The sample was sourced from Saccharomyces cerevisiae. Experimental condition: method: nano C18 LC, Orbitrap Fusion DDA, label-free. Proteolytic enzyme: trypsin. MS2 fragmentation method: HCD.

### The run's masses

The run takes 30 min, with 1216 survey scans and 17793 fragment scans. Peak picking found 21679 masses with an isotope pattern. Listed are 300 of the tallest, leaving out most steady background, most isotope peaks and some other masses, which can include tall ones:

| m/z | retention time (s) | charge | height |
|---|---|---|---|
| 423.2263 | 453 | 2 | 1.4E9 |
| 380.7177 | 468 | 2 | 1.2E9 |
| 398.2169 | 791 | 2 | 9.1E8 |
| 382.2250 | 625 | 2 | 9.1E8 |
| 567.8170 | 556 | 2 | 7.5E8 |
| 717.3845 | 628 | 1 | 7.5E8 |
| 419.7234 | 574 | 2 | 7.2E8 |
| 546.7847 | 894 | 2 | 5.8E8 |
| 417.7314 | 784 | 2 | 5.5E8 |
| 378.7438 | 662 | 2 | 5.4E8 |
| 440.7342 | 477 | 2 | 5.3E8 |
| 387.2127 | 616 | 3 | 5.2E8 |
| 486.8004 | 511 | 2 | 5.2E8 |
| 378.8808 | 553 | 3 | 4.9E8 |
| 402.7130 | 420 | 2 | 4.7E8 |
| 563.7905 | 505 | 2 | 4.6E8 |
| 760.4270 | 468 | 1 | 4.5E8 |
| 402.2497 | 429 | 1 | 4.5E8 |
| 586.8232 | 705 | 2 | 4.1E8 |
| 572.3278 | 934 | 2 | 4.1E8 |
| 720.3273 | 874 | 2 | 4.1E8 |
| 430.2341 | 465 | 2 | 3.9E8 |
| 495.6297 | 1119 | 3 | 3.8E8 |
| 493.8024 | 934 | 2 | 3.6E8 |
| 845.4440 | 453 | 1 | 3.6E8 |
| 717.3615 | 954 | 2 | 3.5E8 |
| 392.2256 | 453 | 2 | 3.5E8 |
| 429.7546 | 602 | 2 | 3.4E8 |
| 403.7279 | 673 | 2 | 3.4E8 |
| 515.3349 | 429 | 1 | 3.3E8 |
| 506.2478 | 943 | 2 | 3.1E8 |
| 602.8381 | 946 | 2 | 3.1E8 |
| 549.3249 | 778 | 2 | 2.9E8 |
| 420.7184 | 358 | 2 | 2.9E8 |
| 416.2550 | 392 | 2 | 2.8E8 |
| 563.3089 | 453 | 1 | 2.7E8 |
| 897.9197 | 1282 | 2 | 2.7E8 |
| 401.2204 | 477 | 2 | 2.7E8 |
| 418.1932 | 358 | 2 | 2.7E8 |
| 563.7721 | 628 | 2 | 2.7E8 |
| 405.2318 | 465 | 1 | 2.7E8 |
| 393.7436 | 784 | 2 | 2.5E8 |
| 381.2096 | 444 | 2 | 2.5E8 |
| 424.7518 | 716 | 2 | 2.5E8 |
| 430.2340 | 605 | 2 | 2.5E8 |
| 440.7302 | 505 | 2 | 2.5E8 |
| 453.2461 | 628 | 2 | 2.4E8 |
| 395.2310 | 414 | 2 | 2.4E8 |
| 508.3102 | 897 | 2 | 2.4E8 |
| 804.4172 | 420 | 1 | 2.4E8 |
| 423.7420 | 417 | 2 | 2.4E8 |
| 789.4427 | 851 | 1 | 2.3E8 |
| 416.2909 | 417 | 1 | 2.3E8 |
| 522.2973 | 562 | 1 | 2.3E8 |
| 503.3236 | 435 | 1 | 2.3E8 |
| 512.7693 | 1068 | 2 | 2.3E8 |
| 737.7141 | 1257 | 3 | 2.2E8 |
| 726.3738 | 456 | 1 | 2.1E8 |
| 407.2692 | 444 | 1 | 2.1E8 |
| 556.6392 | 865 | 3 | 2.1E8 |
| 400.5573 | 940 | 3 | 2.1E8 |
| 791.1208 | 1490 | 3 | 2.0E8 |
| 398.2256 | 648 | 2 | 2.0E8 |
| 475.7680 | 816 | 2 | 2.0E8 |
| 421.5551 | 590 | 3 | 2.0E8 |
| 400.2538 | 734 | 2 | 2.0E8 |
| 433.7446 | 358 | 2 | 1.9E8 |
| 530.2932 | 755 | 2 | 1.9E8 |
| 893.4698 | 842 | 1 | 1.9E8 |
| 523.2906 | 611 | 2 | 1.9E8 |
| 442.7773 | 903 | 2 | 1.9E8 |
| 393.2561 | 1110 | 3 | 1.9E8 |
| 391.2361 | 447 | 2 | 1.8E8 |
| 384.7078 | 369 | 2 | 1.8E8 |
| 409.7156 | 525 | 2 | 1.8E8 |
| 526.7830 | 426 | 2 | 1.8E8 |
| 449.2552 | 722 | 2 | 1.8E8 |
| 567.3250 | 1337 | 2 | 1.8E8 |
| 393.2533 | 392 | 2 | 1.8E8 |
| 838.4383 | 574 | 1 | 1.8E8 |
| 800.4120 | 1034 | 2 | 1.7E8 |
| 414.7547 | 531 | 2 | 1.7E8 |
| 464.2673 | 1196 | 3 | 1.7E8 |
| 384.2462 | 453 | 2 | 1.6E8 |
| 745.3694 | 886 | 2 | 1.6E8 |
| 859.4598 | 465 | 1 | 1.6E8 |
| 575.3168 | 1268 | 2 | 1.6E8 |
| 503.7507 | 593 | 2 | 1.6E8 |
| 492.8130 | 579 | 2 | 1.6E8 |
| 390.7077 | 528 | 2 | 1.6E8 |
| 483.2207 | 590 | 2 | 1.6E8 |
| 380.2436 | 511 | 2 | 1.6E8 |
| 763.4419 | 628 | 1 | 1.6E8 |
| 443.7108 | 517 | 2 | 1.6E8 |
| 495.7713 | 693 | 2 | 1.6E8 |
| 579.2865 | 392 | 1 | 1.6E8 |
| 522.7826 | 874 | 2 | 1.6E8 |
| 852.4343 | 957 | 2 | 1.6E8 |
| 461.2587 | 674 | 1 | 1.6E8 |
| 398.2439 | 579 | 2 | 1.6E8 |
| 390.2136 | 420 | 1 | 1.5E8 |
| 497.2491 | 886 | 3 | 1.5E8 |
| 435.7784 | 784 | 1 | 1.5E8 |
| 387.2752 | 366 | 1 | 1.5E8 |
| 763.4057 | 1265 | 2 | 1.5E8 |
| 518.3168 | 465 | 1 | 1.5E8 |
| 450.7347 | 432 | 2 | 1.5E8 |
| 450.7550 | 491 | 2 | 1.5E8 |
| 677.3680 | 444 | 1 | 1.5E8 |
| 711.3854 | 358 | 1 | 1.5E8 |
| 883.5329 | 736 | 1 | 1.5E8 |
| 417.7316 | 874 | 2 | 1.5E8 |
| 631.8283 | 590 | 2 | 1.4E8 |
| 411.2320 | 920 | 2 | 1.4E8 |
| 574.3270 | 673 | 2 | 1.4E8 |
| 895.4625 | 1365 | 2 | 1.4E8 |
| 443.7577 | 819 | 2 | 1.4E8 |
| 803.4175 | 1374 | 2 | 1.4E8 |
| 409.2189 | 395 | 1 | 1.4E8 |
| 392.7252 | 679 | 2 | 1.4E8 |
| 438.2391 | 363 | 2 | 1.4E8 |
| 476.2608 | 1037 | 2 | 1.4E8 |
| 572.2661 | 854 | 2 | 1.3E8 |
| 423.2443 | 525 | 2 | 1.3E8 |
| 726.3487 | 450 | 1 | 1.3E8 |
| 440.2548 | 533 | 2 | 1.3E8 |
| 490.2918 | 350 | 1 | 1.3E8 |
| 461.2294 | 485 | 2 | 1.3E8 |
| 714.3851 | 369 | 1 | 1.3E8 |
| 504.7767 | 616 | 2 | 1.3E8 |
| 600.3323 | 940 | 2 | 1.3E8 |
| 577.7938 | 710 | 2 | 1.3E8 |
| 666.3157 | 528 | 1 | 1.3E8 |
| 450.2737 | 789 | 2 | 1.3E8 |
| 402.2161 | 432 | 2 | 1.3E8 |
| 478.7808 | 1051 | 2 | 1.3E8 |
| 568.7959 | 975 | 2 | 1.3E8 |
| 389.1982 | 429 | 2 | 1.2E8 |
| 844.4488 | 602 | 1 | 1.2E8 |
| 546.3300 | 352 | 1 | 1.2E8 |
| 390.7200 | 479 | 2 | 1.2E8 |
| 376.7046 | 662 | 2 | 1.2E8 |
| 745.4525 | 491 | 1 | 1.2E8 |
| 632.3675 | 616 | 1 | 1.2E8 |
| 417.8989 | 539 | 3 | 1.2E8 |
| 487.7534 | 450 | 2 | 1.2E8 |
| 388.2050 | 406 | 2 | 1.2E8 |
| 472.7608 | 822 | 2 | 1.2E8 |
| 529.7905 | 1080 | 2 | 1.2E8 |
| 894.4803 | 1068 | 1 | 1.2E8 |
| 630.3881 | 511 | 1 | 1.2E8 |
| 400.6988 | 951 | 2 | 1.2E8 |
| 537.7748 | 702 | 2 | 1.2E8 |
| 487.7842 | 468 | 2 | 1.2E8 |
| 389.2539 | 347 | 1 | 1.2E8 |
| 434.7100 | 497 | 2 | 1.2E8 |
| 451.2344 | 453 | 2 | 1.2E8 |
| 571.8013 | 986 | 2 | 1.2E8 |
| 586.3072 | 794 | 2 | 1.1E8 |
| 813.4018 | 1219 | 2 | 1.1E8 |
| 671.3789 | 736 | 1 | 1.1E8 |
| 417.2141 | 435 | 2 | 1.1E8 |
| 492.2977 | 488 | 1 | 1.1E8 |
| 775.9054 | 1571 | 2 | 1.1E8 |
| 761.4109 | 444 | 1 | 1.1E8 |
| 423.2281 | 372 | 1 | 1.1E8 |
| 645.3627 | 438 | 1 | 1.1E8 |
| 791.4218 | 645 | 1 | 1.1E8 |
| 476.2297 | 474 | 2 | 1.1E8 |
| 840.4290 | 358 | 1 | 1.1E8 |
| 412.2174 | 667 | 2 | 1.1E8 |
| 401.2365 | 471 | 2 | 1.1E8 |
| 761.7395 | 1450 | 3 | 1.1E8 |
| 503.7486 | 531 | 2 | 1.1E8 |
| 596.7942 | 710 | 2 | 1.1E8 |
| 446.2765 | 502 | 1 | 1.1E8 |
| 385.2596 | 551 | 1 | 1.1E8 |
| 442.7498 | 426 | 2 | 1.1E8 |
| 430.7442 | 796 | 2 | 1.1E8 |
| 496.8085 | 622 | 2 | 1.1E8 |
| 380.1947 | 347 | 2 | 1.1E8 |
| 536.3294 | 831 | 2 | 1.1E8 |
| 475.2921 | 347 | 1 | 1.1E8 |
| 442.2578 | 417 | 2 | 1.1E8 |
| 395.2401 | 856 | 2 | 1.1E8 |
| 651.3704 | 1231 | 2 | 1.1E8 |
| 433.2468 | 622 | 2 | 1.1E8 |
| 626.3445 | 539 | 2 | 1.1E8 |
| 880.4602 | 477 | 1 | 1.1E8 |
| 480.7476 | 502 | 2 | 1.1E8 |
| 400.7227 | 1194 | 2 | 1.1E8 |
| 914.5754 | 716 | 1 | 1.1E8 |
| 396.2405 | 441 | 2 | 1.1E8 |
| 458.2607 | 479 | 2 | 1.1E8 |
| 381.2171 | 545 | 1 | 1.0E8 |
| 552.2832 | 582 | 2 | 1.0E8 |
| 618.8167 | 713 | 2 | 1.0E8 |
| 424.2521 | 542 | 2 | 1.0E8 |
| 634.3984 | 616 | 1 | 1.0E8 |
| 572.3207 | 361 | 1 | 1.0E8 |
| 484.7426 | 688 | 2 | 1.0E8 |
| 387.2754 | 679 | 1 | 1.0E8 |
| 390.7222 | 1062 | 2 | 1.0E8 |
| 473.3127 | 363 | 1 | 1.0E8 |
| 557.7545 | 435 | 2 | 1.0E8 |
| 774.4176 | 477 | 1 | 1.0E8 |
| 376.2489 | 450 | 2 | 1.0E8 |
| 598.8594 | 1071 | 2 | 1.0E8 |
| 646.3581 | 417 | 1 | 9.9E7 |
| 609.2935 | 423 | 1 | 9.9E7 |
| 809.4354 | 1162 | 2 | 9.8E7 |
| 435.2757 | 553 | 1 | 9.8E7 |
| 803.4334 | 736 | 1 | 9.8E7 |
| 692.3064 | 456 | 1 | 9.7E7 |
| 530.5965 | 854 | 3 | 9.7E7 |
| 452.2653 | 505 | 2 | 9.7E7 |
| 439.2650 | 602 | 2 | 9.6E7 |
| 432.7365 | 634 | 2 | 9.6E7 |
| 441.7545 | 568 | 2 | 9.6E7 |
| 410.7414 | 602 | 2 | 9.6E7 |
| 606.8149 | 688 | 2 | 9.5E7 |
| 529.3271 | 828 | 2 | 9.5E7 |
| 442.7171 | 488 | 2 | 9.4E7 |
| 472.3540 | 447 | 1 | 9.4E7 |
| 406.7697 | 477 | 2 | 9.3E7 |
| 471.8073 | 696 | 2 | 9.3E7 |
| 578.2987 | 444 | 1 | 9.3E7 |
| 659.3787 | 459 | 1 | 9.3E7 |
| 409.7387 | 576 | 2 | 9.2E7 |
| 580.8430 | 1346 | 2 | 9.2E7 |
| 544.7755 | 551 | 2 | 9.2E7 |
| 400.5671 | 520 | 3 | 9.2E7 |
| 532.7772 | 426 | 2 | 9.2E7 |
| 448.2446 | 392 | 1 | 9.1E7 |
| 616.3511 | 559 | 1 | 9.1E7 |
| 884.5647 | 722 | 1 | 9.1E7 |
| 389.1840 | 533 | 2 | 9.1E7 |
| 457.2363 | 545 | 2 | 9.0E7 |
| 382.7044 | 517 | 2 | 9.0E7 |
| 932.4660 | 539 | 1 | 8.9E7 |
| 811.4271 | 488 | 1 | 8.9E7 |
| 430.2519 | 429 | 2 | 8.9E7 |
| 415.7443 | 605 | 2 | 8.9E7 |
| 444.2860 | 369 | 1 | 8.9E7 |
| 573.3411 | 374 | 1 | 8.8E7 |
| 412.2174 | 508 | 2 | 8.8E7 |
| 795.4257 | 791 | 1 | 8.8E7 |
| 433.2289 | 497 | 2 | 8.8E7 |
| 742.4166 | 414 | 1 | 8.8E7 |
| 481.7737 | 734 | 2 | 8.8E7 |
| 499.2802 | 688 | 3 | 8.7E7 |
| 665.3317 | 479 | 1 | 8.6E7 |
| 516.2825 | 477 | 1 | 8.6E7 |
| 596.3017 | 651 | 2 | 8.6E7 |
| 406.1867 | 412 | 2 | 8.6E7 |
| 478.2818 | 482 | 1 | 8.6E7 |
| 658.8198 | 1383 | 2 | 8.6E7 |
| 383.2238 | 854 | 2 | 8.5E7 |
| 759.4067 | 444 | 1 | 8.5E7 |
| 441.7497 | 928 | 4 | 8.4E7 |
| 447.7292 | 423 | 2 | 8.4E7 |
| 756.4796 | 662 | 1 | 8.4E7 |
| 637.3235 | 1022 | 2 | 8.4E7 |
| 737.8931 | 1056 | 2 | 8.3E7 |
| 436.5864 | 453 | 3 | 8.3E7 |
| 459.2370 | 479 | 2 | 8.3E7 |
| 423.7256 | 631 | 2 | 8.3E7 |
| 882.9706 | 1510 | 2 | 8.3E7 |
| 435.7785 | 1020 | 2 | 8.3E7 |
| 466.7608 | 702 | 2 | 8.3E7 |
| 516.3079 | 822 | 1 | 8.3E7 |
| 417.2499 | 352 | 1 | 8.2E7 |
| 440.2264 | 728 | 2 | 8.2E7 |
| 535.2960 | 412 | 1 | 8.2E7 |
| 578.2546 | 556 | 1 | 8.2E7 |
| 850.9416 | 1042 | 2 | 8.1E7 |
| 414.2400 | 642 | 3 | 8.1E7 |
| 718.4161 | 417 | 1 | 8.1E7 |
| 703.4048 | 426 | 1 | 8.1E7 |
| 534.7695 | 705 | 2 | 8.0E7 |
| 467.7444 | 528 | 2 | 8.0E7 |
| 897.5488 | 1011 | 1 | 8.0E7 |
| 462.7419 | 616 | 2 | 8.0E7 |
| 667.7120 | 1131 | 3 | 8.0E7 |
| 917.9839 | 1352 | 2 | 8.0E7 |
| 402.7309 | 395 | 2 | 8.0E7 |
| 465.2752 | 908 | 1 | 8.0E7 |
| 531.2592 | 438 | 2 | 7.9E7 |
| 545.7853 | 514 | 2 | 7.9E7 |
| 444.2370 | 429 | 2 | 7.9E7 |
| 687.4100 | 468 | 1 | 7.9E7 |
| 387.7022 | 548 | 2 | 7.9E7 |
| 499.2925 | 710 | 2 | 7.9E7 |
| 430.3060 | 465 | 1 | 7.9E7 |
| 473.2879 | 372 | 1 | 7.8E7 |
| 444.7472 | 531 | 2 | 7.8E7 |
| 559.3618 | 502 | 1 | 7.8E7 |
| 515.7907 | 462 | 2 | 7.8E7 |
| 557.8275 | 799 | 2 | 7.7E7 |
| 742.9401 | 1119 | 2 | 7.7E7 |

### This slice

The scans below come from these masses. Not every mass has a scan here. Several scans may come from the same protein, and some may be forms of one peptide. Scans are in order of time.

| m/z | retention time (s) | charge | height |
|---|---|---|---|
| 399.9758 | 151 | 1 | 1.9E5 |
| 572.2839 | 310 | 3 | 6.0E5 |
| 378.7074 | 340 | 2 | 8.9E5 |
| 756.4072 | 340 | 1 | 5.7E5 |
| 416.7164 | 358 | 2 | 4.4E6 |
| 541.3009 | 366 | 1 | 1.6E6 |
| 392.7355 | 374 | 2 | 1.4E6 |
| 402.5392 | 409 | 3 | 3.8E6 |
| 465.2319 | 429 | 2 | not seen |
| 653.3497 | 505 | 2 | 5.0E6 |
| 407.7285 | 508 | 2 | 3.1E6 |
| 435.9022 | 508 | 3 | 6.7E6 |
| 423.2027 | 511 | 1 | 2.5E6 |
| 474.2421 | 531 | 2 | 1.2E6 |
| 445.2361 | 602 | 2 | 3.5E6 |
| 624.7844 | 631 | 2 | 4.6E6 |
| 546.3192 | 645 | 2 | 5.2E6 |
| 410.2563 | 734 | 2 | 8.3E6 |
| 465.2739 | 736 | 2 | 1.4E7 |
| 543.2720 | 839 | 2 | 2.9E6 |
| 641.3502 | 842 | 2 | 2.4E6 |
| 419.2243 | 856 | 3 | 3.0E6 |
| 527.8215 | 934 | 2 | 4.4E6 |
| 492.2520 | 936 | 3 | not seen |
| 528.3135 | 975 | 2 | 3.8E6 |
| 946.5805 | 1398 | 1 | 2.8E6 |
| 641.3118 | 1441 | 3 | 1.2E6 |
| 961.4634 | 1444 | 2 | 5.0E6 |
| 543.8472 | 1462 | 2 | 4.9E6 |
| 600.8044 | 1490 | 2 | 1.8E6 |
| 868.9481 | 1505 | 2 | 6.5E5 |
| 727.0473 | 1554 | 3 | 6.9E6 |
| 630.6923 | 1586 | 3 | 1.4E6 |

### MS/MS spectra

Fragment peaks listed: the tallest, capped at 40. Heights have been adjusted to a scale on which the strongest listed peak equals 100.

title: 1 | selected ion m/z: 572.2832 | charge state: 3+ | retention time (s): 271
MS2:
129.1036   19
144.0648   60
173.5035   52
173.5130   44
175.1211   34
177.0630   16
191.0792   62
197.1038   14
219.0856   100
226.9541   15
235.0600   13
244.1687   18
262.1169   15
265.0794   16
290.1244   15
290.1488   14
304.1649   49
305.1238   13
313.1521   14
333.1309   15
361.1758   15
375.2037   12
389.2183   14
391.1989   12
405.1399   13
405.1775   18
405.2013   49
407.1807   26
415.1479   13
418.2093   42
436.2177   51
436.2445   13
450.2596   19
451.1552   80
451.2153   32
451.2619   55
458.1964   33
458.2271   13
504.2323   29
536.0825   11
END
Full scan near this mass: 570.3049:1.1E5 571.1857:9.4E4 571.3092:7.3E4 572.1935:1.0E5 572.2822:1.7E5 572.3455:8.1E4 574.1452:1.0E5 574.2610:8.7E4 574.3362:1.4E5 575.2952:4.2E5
Matches: no reliable match

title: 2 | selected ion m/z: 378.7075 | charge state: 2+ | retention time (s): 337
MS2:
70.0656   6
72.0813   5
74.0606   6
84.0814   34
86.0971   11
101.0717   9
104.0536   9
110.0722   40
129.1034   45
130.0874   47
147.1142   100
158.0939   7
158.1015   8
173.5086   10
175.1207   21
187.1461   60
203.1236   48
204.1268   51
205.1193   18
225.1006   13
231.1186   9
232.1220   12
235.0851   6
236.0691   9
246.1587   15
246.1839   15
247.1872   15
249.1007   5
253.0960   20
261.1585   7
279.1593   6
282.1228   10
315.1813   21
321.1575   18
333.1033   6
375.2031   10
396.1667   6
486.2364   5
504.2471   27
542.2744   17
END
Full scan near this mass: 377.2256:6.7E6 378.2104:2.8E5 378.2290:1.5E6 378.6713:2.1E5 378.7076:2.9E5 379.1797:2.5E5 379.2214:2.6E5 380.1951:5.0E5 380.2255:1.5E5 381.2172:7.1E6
Matches:
* TISGHNK (highly likely)
Peak labels:
  74.0606 a1
  84.0814 Imm-K-NH3
  86.0971 Imm-L/I
  110.0722 Imm-H
  129.1034 y1-H2O
  130.0874 y1-NH3
  147.1142 y1
  187.1461 a2
  261.1585 y2
  542.2744 y5

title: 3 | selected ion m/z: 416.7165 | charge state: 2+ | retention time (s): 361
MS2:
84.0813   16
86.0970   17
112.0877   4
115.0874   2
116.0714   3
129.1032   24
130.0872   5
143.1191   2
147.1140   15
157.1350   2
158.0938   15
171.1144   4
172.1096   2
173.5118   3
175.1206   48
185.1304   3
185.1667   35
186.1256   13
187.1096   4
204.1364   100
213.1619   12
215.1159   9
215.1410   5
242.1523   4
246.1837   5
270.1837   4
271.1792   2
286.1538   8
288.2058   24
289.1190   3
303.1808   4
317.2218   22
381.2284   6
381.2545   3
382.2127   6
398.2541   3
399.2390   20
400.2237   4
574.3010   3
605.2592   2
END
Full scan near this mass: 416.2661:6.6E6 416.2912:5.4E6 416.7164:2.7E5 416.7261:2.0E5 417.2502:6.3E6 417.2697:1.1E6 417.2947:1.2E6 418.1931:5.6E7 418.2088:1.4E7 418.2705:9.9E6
Matches: unassigned

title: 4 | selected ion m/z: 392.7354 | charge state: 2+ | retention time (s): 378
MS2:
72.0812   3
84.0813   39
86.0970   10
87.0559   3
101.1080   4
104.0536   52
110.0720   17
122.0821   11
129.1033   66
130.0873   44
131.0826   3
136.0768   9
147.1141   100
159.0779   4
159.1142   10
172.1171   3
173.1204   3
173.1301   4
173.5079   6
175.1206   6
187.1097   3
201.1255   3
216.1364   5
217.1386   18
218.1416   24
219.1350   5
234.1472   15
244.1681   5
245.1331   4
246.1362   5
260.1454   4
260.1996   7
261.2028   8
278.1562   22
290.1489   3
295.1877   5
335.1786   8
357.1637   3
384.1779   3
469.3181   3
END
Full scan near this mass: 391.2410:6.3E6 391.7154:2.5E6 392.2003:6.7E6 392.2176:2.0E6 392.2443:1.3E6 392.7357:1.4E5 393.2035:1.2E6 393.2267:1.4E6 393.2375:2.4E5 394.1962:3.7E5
Matches:
* SVEPKPK (highly likely)
Peak labels:
  72.0812 Imm-V
  84.0813 Imm-K-NH3
  101.1080 Imm-K
  129.1033 y1-H2O
  130.0873 y1-NH3
  147.1141 y1
  159.1142 a2
  187.1097 b2
  244.1681 y2
  469.3181 y4

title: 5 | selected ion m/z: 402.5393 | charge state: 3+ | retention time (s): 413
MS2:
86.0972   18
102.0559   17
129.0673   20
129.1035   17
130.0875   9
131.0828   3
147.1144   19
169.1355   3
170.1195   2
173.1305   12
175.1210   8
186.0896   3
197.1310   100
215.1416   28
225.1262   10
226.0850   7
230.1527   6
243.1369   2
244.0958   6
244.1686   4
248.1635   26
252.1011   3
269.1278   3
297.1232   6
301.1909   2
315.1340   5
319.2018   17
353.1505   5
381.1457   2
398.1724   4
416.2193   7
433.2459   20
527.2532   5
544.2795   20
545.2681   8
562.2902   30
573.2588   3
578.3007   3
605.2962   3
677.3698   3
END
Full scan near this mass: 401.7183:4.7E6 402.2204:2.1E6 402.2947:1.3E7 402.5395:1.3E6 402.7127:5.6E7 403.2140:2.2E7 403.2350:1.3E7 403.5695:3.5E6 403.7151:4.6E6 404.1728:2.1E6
Matches: no reliable match

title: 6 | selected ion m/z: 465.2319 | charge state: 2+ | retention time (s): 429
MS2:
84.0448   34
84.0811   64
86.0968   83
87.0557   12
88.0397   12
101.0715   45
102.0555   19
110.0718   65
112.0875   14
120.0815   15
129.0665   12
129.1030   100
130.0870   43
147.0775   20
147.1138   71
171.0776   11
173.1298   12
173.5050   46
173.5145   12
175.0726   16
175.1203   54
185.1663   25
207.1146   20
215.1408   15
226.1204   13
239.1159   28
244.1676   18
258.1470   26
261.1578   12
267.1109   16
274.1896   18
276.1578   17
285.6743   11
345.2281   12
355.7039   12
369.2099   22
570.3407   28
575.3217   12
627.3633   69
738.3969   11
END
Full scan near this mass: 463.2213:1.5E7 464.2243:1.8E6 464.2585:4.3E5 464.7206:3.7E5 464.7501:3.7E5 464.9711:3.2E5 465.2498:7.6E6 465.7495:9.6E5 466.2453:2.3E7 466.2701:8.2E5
Matches:
* HEFGSQPK (highly likely)
Peak labels:
  84.0448 Imm-E-H2O
  84.0811 Imm-K-NH3
  101.0715 Imm-Q
  102.0555 Imm-E
  110.0718 Imm-H
  120.0815 Imm-F
  129.1030 y1-H2O
  130.0870 y1-NH3
  147.1138 y1
  239.1159 a2
  244.1676 y2
  267.1109 b2

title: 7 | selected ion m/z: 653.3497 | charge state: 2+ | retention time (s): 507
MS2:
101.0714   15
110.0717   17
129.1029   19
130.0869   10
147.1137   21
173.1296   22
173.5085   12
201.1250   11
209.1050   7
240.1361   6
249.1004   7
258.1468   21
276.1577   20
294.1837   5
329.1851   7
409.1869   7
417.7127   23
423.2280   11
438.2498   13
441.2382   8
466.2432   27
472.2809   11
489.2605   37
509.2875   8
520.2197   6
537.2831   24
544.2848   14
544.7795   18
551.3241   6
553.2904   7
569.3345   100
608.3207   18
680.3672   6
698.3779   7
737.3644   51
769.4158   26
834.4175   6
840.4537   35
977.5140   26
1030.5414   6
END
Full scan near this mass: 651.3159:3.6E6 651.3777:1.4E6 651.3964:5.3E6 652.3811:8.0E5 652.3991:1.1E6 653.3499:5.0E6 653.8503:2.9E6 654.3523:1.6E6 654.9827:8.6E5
Matches:
* SLQHAAEPPVEK (almost certain)
Peak labels:
  101.0714 Imm-Q
  110.0717 Imm-H
  129.1029 y1-H2O
  130.0869 y1-NH3
  147.1137 y1
  173.1296 a2
  201.1250 b2
  209.1050 internal HA
  258.1468 y2-H2O
  276.1577 y2
  294.1837 internal PPV
  329.1851 b3
  409.1869 internal HAAE
  417.7127 b8 2+
  423.2280 internal EPPV
  438.2498 a4
  466.2432 b4
  472.2809 y4
  489.2605 y9 2+
  509.2875 a5
  537.2831 b5
  544.2848 y10-H2O 2+
  544.7795 y10-NH3 2+
  551.3241 y5-H2O
  553.2904 y10 2+
  569.3345 y5
  608.3207 b6
  680.3672 y6-H2O
  698.3779 y6
  737.3644 b7
  769.4158 y7
  834.4175 b8
  840.4537 y8
  977.5140 y9
  1030.5414 b10

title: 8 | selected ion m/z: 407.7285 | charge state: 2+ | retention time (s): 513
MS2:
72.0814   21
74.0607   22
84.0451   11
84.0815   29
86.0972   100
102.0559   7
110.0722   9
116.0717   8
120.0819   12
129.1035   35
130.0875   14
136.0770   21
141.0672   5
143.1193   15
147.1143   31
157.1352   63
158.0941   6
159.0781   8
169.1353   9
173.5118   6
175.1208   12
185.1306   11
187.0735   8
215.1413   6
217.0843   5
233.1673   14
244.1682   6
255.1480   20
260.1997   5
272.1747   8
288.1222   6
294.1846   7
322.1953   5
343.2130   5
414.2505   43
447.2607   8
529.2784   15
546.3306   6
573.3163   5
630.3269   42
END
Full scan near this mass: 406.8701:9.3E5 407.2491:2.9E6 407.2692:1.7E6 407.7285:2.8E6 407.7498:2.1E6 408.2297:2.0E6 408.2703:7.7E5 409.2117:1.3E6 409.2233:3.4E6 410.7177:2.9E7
Matches:
* AITDAAPR (almost certain)
Peak labels:
  74.0607 Imm-T
  86.0972 Imm-L/I
  157.1352 a2
  158.0941 y1-NH3
  159.0781 internal DA-CO
  175.1208 y1
  185.1306 b2
  187.0735 internal DA
  215.1413 internal IT
  217.0843 internal TD
  255.1480 y2-NH3
  272.1747 y2
  288.1222 internal TDA
  343.2130 y3
  414.2505 y4
  529.2784 y5
  630.3269 y6

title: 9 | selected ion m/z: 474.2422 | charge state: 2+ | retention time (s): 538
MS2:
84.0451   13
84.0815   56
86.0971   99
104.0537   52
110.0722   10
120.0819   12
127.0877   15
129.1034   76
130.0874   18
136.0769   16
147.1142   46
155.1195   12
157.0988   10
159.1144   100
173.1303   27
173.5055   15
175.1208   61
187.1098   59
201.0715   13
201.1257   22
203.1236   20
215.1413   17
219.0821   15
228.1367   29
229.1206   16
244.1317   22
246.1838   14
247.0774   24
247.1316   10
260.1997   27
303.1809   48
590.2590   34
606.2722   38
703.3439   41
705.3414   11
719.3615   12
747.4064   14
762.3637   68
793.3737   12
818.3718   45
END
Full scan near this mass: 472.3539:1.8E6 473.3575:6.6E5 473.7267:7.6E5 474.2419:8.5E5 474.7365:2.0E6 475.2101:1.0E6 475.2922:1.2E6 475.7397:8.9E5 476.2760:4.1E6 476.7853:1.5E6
Matches:
* DVVAVDDSK (about even)
Peak labels:
  84.0815 Imm-K-NH3
  129.1034 y1-H2O
  130.0874 y1-NH3
  147.1142 y1
  187.1098 a2

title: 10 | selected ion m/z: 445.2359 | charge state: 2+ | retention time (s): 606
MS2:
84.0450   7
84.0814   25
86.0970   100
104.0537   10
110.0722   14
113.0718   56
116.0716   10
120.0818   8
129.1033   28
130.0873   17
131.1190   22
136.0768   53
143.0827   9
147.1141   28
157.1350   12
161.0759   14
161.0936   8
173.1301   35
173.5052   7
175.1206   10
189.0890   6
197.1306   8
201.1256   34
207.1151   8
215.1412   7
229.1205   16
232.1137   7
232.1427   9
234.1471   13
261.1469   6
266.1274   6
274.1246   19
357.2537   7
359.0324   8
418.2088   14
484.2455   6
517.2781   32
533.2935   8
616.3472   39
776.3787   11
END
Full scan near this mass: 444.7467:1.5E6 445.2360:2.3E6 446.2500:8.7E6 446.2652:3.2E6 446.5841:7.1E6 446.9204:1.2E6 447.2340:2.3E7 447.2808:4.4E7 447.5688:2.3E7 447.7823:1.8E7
Matches:
* LC(cam)VVGEGR (almost certain)
Peak labels:
  84.0450 Imm-E-H2O
  86.0970 Imm-L/I
  175.1206 y1
  232.1427 y2
  274.1246 b2
  418.2088 y4
  517.2781 y5
  616.3472 y6
  776.3787 y7

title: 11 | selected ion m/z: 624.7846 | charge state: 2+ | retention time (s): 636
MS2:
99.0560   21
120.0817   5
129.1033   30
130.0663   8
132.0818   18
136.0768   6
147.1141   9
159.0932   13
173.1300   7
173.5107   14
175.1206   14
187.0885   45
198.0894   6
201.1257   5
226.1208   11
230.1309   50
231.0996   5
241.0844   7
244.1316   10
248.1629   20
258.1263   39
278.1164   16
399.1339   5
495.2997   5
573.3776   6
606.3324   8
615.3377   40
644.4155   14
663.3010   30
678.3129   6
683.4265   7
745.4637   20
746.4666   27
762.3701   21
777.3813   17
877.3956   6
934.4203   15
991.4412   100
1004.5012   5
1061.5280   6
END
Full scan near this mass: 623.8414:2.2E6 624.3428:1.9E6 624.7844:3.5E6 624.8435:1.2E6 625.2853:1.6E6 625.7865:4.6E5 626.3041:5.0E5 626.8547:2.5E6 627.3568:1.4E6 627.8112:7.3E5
Matches:
* AWGGDVGNDETK (almost certain)
Peak labels:
  129.1033 y1-H2O
  147.1141 y1
  159.0932 Imm-W
  230.1309 a2
  231.0996 internal ET
  248.1629 y2
  258.1263 b2
  663.3010 y6
  762.3701 y7
  877.3956 y8
  934.4203 y9
  991.4412 y10

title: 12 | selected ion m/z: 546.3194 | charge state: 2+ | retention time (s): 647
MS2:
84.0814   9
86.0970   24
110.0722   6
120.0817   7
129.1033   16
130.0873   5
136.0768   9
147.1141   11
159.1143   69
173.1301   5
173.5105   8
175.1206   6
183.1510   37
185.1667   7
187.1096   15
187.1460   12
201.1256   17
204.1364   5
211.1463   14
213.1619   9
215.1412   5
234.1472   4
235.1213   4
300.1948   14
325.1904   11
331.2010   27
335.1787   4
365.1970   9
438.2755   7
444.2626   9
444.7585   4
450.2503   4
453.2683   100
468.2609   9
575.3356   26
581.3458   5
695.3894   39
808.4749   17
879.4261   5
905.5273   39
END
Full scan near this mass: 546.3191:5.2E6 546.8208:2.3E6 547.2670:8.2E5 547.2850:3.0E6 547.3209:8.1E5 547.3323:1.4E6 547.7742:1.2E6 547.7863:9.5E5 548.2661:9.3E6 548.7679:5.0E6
Matches:
* SVPINLHPSK (almost certain)
Peak labels:
  84.0814 Imm-K-NH3
  86.0970 Imm-L/I
  110.0722 Imm-H
  129.1033 y1-H2O
  130.0873 y1-NH3
  147.1141 y1
  159.1143 a2
  183.1510 internal PI-CO
  187.1096 b2
  211.1463 internal PI
  234.1472 y2
  235.1213 internal HP
  325.1904 internal PIN
  331.2010 y3
  365.1970 internal NLH
  438.2755 internal PINL
  444.2626 y8-H2O 2+
  444.7585 y8-NH3 2+
  450.2503 y4-H2O
  453.2683 y8 2+
  468.2609 y4
  575.3356 internal PINLH
  581.3458 y5
  695.3894 y6
  808.4749 y7
  905.5273 y8

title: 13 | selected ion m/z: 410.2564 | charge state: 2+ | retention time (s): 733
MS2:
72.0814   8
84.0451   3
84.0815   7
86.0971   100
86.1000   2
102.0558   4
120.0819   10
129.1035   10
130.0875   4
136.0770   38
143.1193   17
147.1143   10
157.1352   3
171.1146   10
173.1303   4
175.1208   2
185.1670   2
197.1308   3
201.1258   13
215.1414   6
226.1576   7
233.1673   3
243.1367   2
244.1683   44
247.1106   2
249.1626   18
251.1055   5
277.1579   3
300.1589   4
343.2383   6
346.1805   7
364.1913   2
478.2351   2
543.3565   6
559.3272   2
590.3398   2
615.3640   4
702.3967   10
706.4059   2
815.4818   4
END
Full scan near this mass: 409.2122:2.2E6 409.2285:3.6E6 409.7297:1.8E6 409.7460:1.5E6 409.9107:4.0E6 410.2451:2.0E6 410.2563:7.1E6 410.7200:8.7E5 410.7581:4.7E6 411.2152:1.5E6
Matches:
* LYTVVPK (highly likely)
Peak labels:
  72.0814 Imm-V
  84.0815 Imm-K-NH3
  86.0971 Imm-L/I
  129.1035 y1-H2O
  130.0875 y1-NH3
  136.0770 Imm-Y
  147.1143 y1
  173.1303 internal TV-CO
  197.1308 internal VP
  201.1258 internal TV
  226.1576 y2-H2O
  244.1683 y2
  249.1626 a2
  277.1579 b2
  343.2383 y3
  346.1805 internal YTV-H2O
  364.1913 internal YTV
  543.3565 y5

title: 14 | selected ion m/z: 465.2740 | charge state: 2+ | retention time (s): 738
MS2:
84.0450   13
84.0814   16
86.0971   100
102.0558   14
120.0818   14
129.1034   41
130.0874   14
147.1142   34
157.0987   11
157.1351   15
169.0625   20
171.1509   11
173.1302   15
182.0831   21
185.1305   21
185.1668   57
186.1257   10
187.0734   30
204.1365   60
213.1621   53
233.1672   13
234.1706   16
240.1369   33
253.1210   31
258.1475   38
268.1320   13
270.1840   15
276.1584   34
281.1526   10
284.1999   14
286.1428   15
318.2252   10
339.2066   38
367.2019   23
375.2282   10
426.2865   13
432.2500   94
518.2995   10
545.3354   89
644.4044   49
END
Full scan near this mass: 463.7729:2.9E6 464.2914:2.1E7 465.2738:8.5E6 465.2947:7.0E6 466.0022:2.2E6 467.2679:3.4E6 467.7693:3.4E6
Matches:
* EGVVLGVEK (almost certain)
Peak labels:
  84.0450 Imm-E-H2O
  84.0814 Imm-K-NH3
  86.0971 Imm-L/I
  102.0558 a1
  129.1034 y1-H2O
  130.0874 y1-NH3
  147.1142 y1
  157.0987 internal GV
  169.0625 b2-H2O
  185.1668 internal VL-CO
  187.0734 b2
  213.1621 internal VL
  258.1475 a3
  268.1320 b3-H2O
  270.1840 internal VLG
  276.1584 y2
  286.1428 b3
  367.2019 b4-H2O
  375.2282 y3
  432.2500 y4
  545.3354 y5
  644.4044 y6

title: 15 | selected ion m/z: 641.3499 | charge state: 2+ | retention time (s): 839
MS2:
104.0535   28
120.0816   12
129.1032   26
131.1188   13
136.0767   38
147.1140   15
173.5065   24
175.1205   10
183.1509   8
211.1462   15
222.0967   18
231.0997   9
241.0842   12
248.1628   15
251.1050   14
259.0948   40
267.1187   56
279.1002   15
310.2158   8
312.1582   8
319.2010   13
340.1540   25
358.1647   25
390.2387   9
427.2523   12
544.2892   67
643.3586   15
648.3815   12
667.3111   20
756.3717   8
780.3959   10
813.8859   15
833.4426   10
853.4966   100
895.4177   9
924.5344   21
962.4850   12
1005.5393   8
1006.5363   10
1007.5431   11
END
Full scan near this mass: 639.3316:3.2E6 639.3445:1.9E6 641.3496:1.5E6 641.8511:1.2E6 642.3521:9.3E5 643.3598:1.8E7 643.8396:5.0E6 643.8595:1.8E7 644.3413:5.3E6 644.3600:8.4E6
Matches:
* EEVAPLVPSANR (almost certain)
Peak labels:
  175.1205 y1
  183.1509 internal PL-CO
  211.1462 internal PL
  231.0997 a2
  241.0842 b2-H2O
  259.0948 b2
  310.2158 internal PLV
  340.1540 b3-H2O
  358.1647 b3
  427.2523 y8 2+
  544.2892 y5
  643.3586 y6
  853.4966 y8
  924.5344 y9

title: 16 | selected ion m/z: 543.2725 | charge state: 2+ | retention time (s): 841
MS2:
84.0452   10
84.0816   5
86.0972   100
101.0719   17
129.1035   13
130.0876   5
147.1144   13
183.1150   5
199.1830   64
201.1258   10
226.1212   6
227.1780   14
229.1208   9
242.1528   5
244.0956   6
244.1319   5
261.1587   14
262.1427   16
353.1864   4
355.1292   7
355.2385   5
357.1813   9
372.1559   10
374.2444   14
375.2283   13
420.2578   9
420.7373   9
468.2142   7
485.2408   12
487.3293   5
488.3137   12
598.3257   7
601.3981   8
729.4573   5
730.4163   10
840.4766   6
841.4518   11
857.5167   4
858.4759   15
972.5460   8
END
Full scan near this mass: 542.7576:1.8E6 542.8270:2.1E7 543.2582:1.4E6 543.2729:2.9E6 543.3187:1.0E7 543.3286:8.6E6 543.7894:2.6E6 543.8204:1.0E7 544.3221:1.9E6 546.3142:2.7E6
Matches:
* ATAFNDFATK (about even)
Peak labels:
  84.0816 Imm-K-NH3
  129.1035 y1-H2O
  130.0876 y1-NH3
  147.1144 y1
  226.1212 b3-H2O
  244.1319 b3

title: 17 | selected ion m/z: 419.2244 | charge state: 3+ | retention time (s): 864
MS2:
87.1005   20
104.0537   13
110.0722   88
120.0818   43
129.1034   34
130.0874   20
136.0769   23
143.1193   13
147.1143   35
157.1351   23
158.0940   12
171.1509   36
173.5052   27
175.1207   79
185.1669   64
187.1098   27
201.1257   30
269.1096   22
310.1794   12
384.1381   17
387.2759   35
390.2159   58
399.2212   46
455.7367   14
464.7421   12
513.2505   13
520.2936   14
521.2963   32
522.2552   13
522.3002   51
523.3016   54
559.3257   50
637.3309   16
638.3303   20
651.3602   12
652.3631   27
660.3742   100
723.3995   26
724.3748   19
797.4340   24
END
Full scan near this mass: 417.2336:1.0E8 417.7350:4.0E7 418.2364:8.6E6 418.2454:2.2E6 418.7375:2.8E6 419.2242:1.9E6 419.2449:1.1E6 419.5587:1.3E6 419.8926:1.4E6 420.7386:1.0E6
Matches:
* LVDMHTGDVLR (almost certain)
Peak labels:
  104.0537 Imm-M
  110.0722 Imm-H
  158.0940 y1-NH3
  175.1207 y1
  185.1669 a2
  269.1096 internal MH
  310.1794 b3-H2O
  384.1381 internal DMH
  387.2759 y3
  390.2159 y7-H2O 2+
  399.2212 y7 2+
  455.7367 y8-H2O 2+
  464.7421 y8 2+
  513.2505 y9-H2O 2+
  522.2552 y9 2+
  559.3257 y5
  660.3742 y6
  797.4340 y7

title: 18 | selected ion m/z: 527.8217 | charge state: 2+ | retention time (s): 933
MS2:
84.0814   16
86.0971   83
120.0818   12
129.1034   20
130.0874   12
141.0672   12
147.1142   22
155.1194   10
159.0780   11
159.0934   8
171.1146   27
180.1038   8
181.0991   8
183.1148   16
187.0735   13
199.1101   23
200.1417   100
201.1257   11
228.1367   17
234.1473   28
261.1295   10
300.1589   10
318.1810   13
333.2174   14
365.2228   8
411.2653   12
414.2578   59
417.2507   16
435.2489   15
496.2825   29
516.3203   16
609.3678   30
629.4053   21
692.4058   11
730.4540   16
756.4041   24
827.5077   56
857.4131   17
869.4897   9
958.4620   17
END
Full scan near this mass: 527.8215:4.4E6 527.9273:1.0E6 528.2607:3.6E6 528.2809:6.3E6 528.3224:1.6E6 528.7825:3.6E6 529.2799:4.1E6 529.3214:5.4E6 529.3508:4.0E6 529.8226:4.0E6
Matches:
* NLPTIVVNGK (almost certain)
Peak labels:
  84.0814 Imm-K-NH3
  86.0971 Imm-L/I
  129.1034 y1-H2O
  130.0874 y1-NH3
  147.1142 y1
  171.1146 internal PT-CO
  181.0991 internal PT-H2O
  199.1101 internal PT
  200.1417 a2
  228.1367 b2
  318.1810 y3
  411.2653 internal PTIV
  414.2578 y8 2+
  417.2507 y4
  516.3203 y5
  629.4053 y6
  730.4540 y7
  827.5077 y8

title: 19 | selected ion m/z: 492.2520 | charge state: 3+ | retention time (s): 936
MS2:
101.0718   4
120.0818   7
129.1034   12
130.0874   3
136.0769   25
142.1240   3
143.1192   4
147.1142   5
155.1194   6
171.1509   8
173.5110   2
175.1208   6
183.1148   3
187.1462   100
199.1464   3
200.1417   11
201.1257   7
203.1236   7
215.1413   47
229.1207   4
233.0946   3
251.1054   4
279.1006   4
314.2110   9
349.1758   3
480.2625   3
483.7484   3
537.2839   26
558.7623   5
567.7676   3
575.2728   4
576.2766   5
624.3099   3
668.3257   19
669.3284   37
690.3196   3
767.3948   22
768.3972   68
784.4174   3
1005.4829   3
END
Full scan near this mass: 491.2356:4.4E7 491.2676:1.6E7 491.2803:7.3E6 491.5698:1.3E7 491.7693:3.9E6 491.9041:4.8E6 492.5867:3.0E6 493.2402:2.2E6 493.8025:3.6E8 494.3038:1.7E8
Matches:
* NLLEDDEEELKK (highly likely)
Peak labels:
  129.1034 y1-H2O
  130.0874 y1-NH3
  147.1142 y1
  200.1417 a2
  558.7623 y9-H2O 2+
  567.7676 y9 2+
  624.3099 y10 2+
  1005.4829 y8

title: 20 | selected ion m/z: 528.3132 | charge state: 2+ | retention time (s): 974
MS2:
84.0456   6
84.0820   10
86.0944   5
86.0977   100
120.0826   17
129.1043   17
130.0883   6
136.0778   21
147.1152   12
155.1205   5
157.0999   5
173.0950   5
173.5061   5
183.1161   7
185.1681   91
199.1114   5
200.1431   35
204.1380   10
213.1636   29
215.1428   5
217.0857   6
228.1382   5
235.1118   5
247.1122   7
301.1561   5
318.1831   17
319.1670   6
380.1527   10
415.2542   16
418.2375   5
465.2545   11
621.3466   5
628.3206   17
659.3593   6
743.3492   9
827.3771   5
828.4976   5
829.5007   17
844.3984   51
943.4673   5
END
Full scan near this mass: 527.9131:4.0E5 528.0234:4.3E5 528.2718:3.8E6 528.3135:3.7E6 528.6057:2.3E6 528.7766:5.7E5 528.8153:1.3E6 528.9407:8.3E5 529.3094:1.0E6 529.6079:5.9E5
Compared with scan 18, this peptide measures about 0.98 Da heavier. The peaks in common include that scan's b2 and y1. Shifted by that mass: scan 18's y3 to 319.1670, y4 to 418.2375, y8 to 828.4976.
Matches:
* NLPTIVVN(deam)GK (more likely than not)
Peak labels:
  84.0820 Imm-K-NH3
  86.0977 Imm-L/I
  129.1043 y1-H2O
  130.0883 y1-NH3
  147.1152 y1
  200.1431 a2
  204.1380 y2
  228.1382 b2
  301.1561 y3-H2O
  319.1670 y3
  418.2375 y4
  828.4976 y8

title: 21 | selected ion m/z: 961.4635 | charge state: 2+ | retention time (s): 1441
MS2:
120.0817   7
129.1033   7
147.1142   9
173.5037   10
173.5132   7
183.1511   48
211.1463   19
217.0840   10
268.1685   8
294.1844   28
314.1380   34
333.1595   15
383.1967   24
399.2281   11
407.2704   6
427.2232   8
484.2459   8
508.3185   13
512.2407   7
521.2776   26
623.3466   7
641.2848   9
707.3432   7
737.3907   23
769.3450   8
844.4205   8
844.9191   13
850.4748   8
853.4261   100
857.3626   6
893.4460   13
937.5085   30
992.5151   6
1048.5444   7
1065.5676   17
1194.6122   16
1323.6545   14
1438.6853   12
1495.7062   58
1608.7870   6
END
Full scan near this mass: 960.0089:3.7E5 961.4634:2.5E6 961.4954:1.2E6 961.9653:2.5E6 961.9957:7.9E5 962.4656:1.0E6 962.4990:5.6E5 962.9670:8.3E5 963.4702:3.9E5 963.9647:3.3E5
Matches:
* TDPIGDEEQSINDTIFK (almost certain)
Peak labels:
  120.0817 Imm-F
  129.1033 y1-H2O
  147.1142 y1
  183.1511 internal PI-CO
  211.1463 internal PI
  217.0840 b2
  268.1685 internal PIG
  294.1844 y2
  314.1380 b3
  383.1967 internal DPIG
  399.2281 a4
  407.2704 y3
  427.2232 b4
  484.2459 b5
  508.3185 y4
  512.2407 internal PIGDE
  623.3466 y5
  641.2848 internal PIGDEE
  737.3907 y6
  844.4205 y15-H2O 2+
  844.9191 y15-NH3 2+
  850.4748 y7
  853.4261 y15 2+
  857.3626 b8
  937.5085 y8
  1048.5444 y9-NH3
  1065.5676 y9
  1194.6122 y10
  1323.6545 y11
  1438.6853 y12
  1495.7062 y13
  1608.7870 y14

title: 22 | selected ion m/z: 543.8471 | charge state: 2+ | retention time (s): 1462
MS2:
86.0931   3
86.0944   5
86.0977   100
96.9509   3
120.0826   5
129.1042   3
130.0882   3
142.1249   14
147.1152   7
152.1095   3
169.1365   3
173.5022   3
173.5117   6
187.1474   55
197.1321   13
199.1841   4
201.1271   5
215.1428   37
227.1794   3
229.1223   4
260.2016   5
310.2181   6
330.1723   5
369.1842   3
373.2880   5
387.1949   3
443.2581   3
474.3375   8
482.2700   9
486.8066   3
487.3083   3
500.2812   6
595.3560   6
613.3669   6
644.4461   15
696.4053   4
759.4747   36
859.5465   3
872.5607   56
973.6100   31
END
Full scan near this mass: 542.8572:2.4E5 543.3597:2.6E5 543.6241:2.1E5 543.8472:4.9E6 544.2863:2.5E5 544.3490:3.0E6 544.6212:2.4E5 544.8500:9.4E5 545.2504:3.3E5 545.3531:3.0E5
Matches:
* ITLDVATLIK (almost certain)
Peak labels:
  86.0977 Imm-L/I
  129.1042 y1-H2O
  130.0882 y1-NH3
  147.1152 y1
  187.1474 a2
  197.1321 b2-H2O
  199.1841 internal LI-CO
  201.1271 internal LD-CO
  215.1428 b2
  227.1794 internal LI
  229.1223 internal LD
  260.2016 y2
  310.2181 b3-H2O
  330.1723 internal TLD
  373.2880 y3
  387.1949 internal DVAT
  443.2581 b4
  474.3375 y4
  487.3083 y9 2+
  595.3560 b6-H2O
  613.3669 b6
  644.4461 y6
  696.4053 b7-H2O
  759.4747 y7
  872.5607 y8
  973.6100 y9

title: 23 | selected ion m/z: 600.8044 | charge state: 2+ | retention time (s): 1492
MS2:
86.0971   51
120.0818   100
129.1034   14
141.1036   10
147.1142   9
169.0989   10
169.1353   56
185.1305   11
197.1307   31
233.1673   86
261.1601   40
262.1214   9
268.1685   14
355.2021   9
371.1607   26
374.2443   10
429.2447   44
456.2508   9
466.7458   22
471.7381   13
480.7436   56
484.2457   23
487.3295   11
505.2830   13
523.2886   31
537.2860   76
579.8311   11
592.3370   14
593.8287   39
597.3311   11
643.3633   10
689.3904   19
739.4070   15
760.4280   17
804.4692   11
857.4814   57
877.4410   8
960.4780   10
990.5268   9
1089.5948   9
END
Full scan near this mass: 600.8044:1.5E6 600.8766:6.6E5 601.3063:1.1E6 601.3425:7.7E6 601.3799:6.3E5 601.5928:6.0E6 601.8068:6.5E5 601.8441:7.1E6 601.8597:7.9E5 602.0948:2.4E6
Matches:
* (ac)-SFNAFASSLSK (highly likely)
Peak labels:
  86.0971 Imm-L/I
  120.0818 Imm-F
  129.1034 y1-H2O
  147.1142 y1
  592.3370 y6
  739.4070 y7

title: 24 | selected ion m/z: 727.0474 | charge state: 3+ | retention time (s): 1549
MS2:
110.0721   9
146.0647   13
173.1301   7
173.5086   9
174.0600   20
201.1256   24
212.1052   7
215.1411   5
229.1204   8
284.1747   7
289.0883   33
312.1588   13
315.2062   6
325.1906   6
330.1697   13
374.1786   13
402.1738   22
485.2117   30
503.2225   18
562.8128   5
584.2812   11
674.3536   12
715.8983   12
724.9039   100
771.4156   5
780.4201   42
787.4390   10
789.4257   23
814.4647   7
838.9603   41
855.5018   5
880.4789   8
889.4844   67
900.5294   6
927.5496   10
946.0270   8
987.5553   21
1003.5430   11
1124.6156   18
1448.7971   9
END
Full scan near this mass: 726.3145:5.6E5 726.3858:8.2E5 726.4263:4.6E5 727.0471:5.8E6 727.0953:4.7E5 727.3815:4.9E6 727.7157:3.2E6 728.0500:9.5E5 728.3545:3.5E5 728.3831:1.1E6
Matches:
* (ac)-MDLTVEPNLHSLITSTTHK (almost certain)
Peak labels:
  110.0721 Imm-H
  146.0647 a1
  173.1301 internal TV-CO
  174.0600 b1
  201.1256 internal TV
  212.1052 internal PN
  215.1411 internal LT
  229.1204 internal DL
  284.1747 y2
  289.0883 b2
  312.1588 internal DLT-H2O
  325.1906 internal PNL
  330.1697 internal DLT
  374.1786 a3
  402.1738 b3
  485.2117 b4-H2O
  503.2225 b4
  562.8128 y10 2+
  584.2812 b5-H2O
  674.3536 y6
  715.8983 y13-H2O 2+
  724.9039 y13 2+
  780.4201 y14-H2O 2+
  787.4390 y7
  789.4257 y14 2+
  838.9603 y15 2+
  880.4789 y16-H2O 2+
  889.4844 y16 2+
  900.5294 y8
  946.0270 y17 2+
  987.5553 y9
  1003.5430 y18 2+
  1124.6156 y10
  1448.7971 y13

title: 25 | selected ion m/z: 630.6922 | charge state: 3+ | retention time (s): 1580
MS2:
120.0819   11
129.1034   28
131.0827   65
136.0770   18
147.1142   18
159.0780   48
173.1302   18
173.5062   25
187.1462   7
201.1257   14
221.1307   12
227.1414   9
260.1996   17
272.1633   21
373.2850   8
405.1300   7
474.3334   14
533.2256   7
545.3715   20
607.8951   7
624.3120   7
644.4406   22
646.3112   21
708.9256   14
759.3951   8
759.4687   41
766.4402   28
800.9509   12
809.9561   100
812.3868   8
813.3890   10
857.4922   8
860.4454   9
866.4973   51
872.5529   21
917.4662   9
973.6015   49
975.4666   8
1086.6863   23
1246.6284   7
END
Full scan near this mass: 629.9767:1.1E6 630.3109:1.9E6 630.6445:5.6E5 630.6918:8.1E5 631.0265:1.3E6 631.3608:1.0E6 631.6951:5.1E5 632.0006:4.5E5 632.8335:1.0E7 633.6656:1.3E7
Against scan 22, this peptide measures about 803.38 Da heavier. The peaks in common include scan 22's y1, y2, y3, y4, y6, y7, y8 and y9. Moved by the same mass: scan 22's b4 to 1246.6284 (b12 here).
Matches:
* SALSDSDKITLDVATLIK (almost certain)
Peak labels:
  129.1034 y1-H2O
  131.0827 a2
  147.1142 y1
  159.0780 b2
  173.1302 internal LS-CO
  187.1462 y3 2+
  201.1257 internal LS
  260.1996 y2
  272.1633 b3
  373.2850 y3
  405.1300 internal SDSD
  474.3334 y4
  545.3715 y5
  607.8951 y11 2+
  644.4406 y6
  708.9256 y13 2+
  759.3951 b15 2+
  759.4687 y7
  766.4402 y14 2+
  800.9509 y15-H2O 2+
  809.9561 y15 2+
  857.4922 y16-H2O 2+
  866.4973 y16 2+
  872.5529 y8
  917.4662 b9
  973.6015 y9
  1086.6863 y10
  1246.6284 b12

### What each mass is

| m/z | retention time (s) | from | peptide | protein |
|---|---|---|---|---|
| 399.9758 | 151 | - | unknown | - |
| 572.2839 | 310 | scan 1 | unknown | - |
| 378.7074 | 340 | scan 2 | TISGHNK | AIP1 |
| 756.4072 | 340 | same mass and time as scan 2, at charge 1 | TISGHNK | AIP1 |
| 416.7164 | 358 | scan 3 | unknown | - |
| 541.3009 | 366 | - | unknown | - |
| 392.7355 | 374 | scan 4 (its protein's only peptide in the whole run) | SVEPKPK | CHZ1 (rests on one peptide) |
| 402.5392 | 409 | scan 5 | unknown | - |
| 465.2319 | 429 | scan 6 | HEFGSQPK | AIP1 |
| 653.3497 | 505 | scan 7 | SLQHAAEPPVEK | HMO1 |
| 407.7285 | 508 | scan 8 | AITDAAPR | MET2 |
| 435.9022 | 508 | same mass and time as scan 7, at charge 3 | SLQHAAEPPVEK | HMO1 |
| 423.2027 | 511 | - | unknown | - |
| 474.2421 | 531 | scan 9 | DVVAVDDSK (uncertain) | DOA1, if the peptide is right |
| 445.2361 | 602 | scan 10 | LC(cam)VVGEGR | AIP1 |
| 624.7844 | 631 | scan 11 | AWGGDVGNDETK | MET2 |
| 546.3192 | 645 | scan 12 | SVPINLHPSK | RPL26B (or a close relative) |
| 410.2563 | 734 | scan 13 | LYTVVPK | ILS1 |
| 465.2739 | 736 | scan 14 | EGVVLGVEK | PUP2 |
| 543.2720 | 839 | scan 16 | ATAFNDFATK (uncertain) | RFA1, if the peptide is right |
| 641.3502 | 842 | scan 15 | EEVAPLVPSANR | TIF4631 |
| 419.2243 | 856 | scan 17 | LVDMHTGDVLR | DOA1 |
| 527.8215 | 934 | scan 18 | NLPTIVVNGK | GRX8 |
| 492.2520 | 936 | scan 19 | NLLEDDEEELKK | CIC1 |
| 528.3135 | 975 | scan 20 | NLPTIVVN(deam)GK (uncertain) | GRX8, if the peptide is right |
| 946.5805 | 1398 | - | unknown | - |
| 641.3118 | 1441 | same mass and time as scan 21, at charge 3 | TDPIGDEEQSINDTIFK | ILS1 |
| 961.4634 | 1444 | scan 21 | TDPIGDEEQSINDTIFK | ILS1 |
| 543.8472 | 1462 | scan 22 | ITLDVATLIK | VMA1 |
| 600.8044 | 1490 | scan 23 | (ac)-SFNAFASSLSK | GVP36 |
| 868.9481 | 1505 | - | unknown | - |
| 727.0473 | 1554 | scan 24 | (ac)-MDLTVEPNLHSLITSTTHK | GET3 |
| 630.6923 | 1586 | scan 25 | SALSDSDKITLDVATLIK | VMA1 |

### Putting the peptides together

- Scans 2, 6 and 10: 3 peptides of Actin-interacting protein 1 (AIP1, P46680). These scans cover residues 131-138, 334-340 and 403-410 of its 615 residues.
- Scans 8 and 11: 2 peptides of Homoserine O-acetyltransferase (MET2, P08465). These scans cover residues 454-473 of its 486 residues.
- Scans 13 and 21: 2 peptides of Isoleucine--tRNA ligase, cytoplasmic (ILS1, P09436). These scans cover residues 716-722 and 1050-1066 of its 1072 residues.
- Scans 22 and 25: 2 peptides of V-type proton ATPase catalytic subunit A (VMA1, P17255). These scans cover residues 960-977 of its 1071 residues.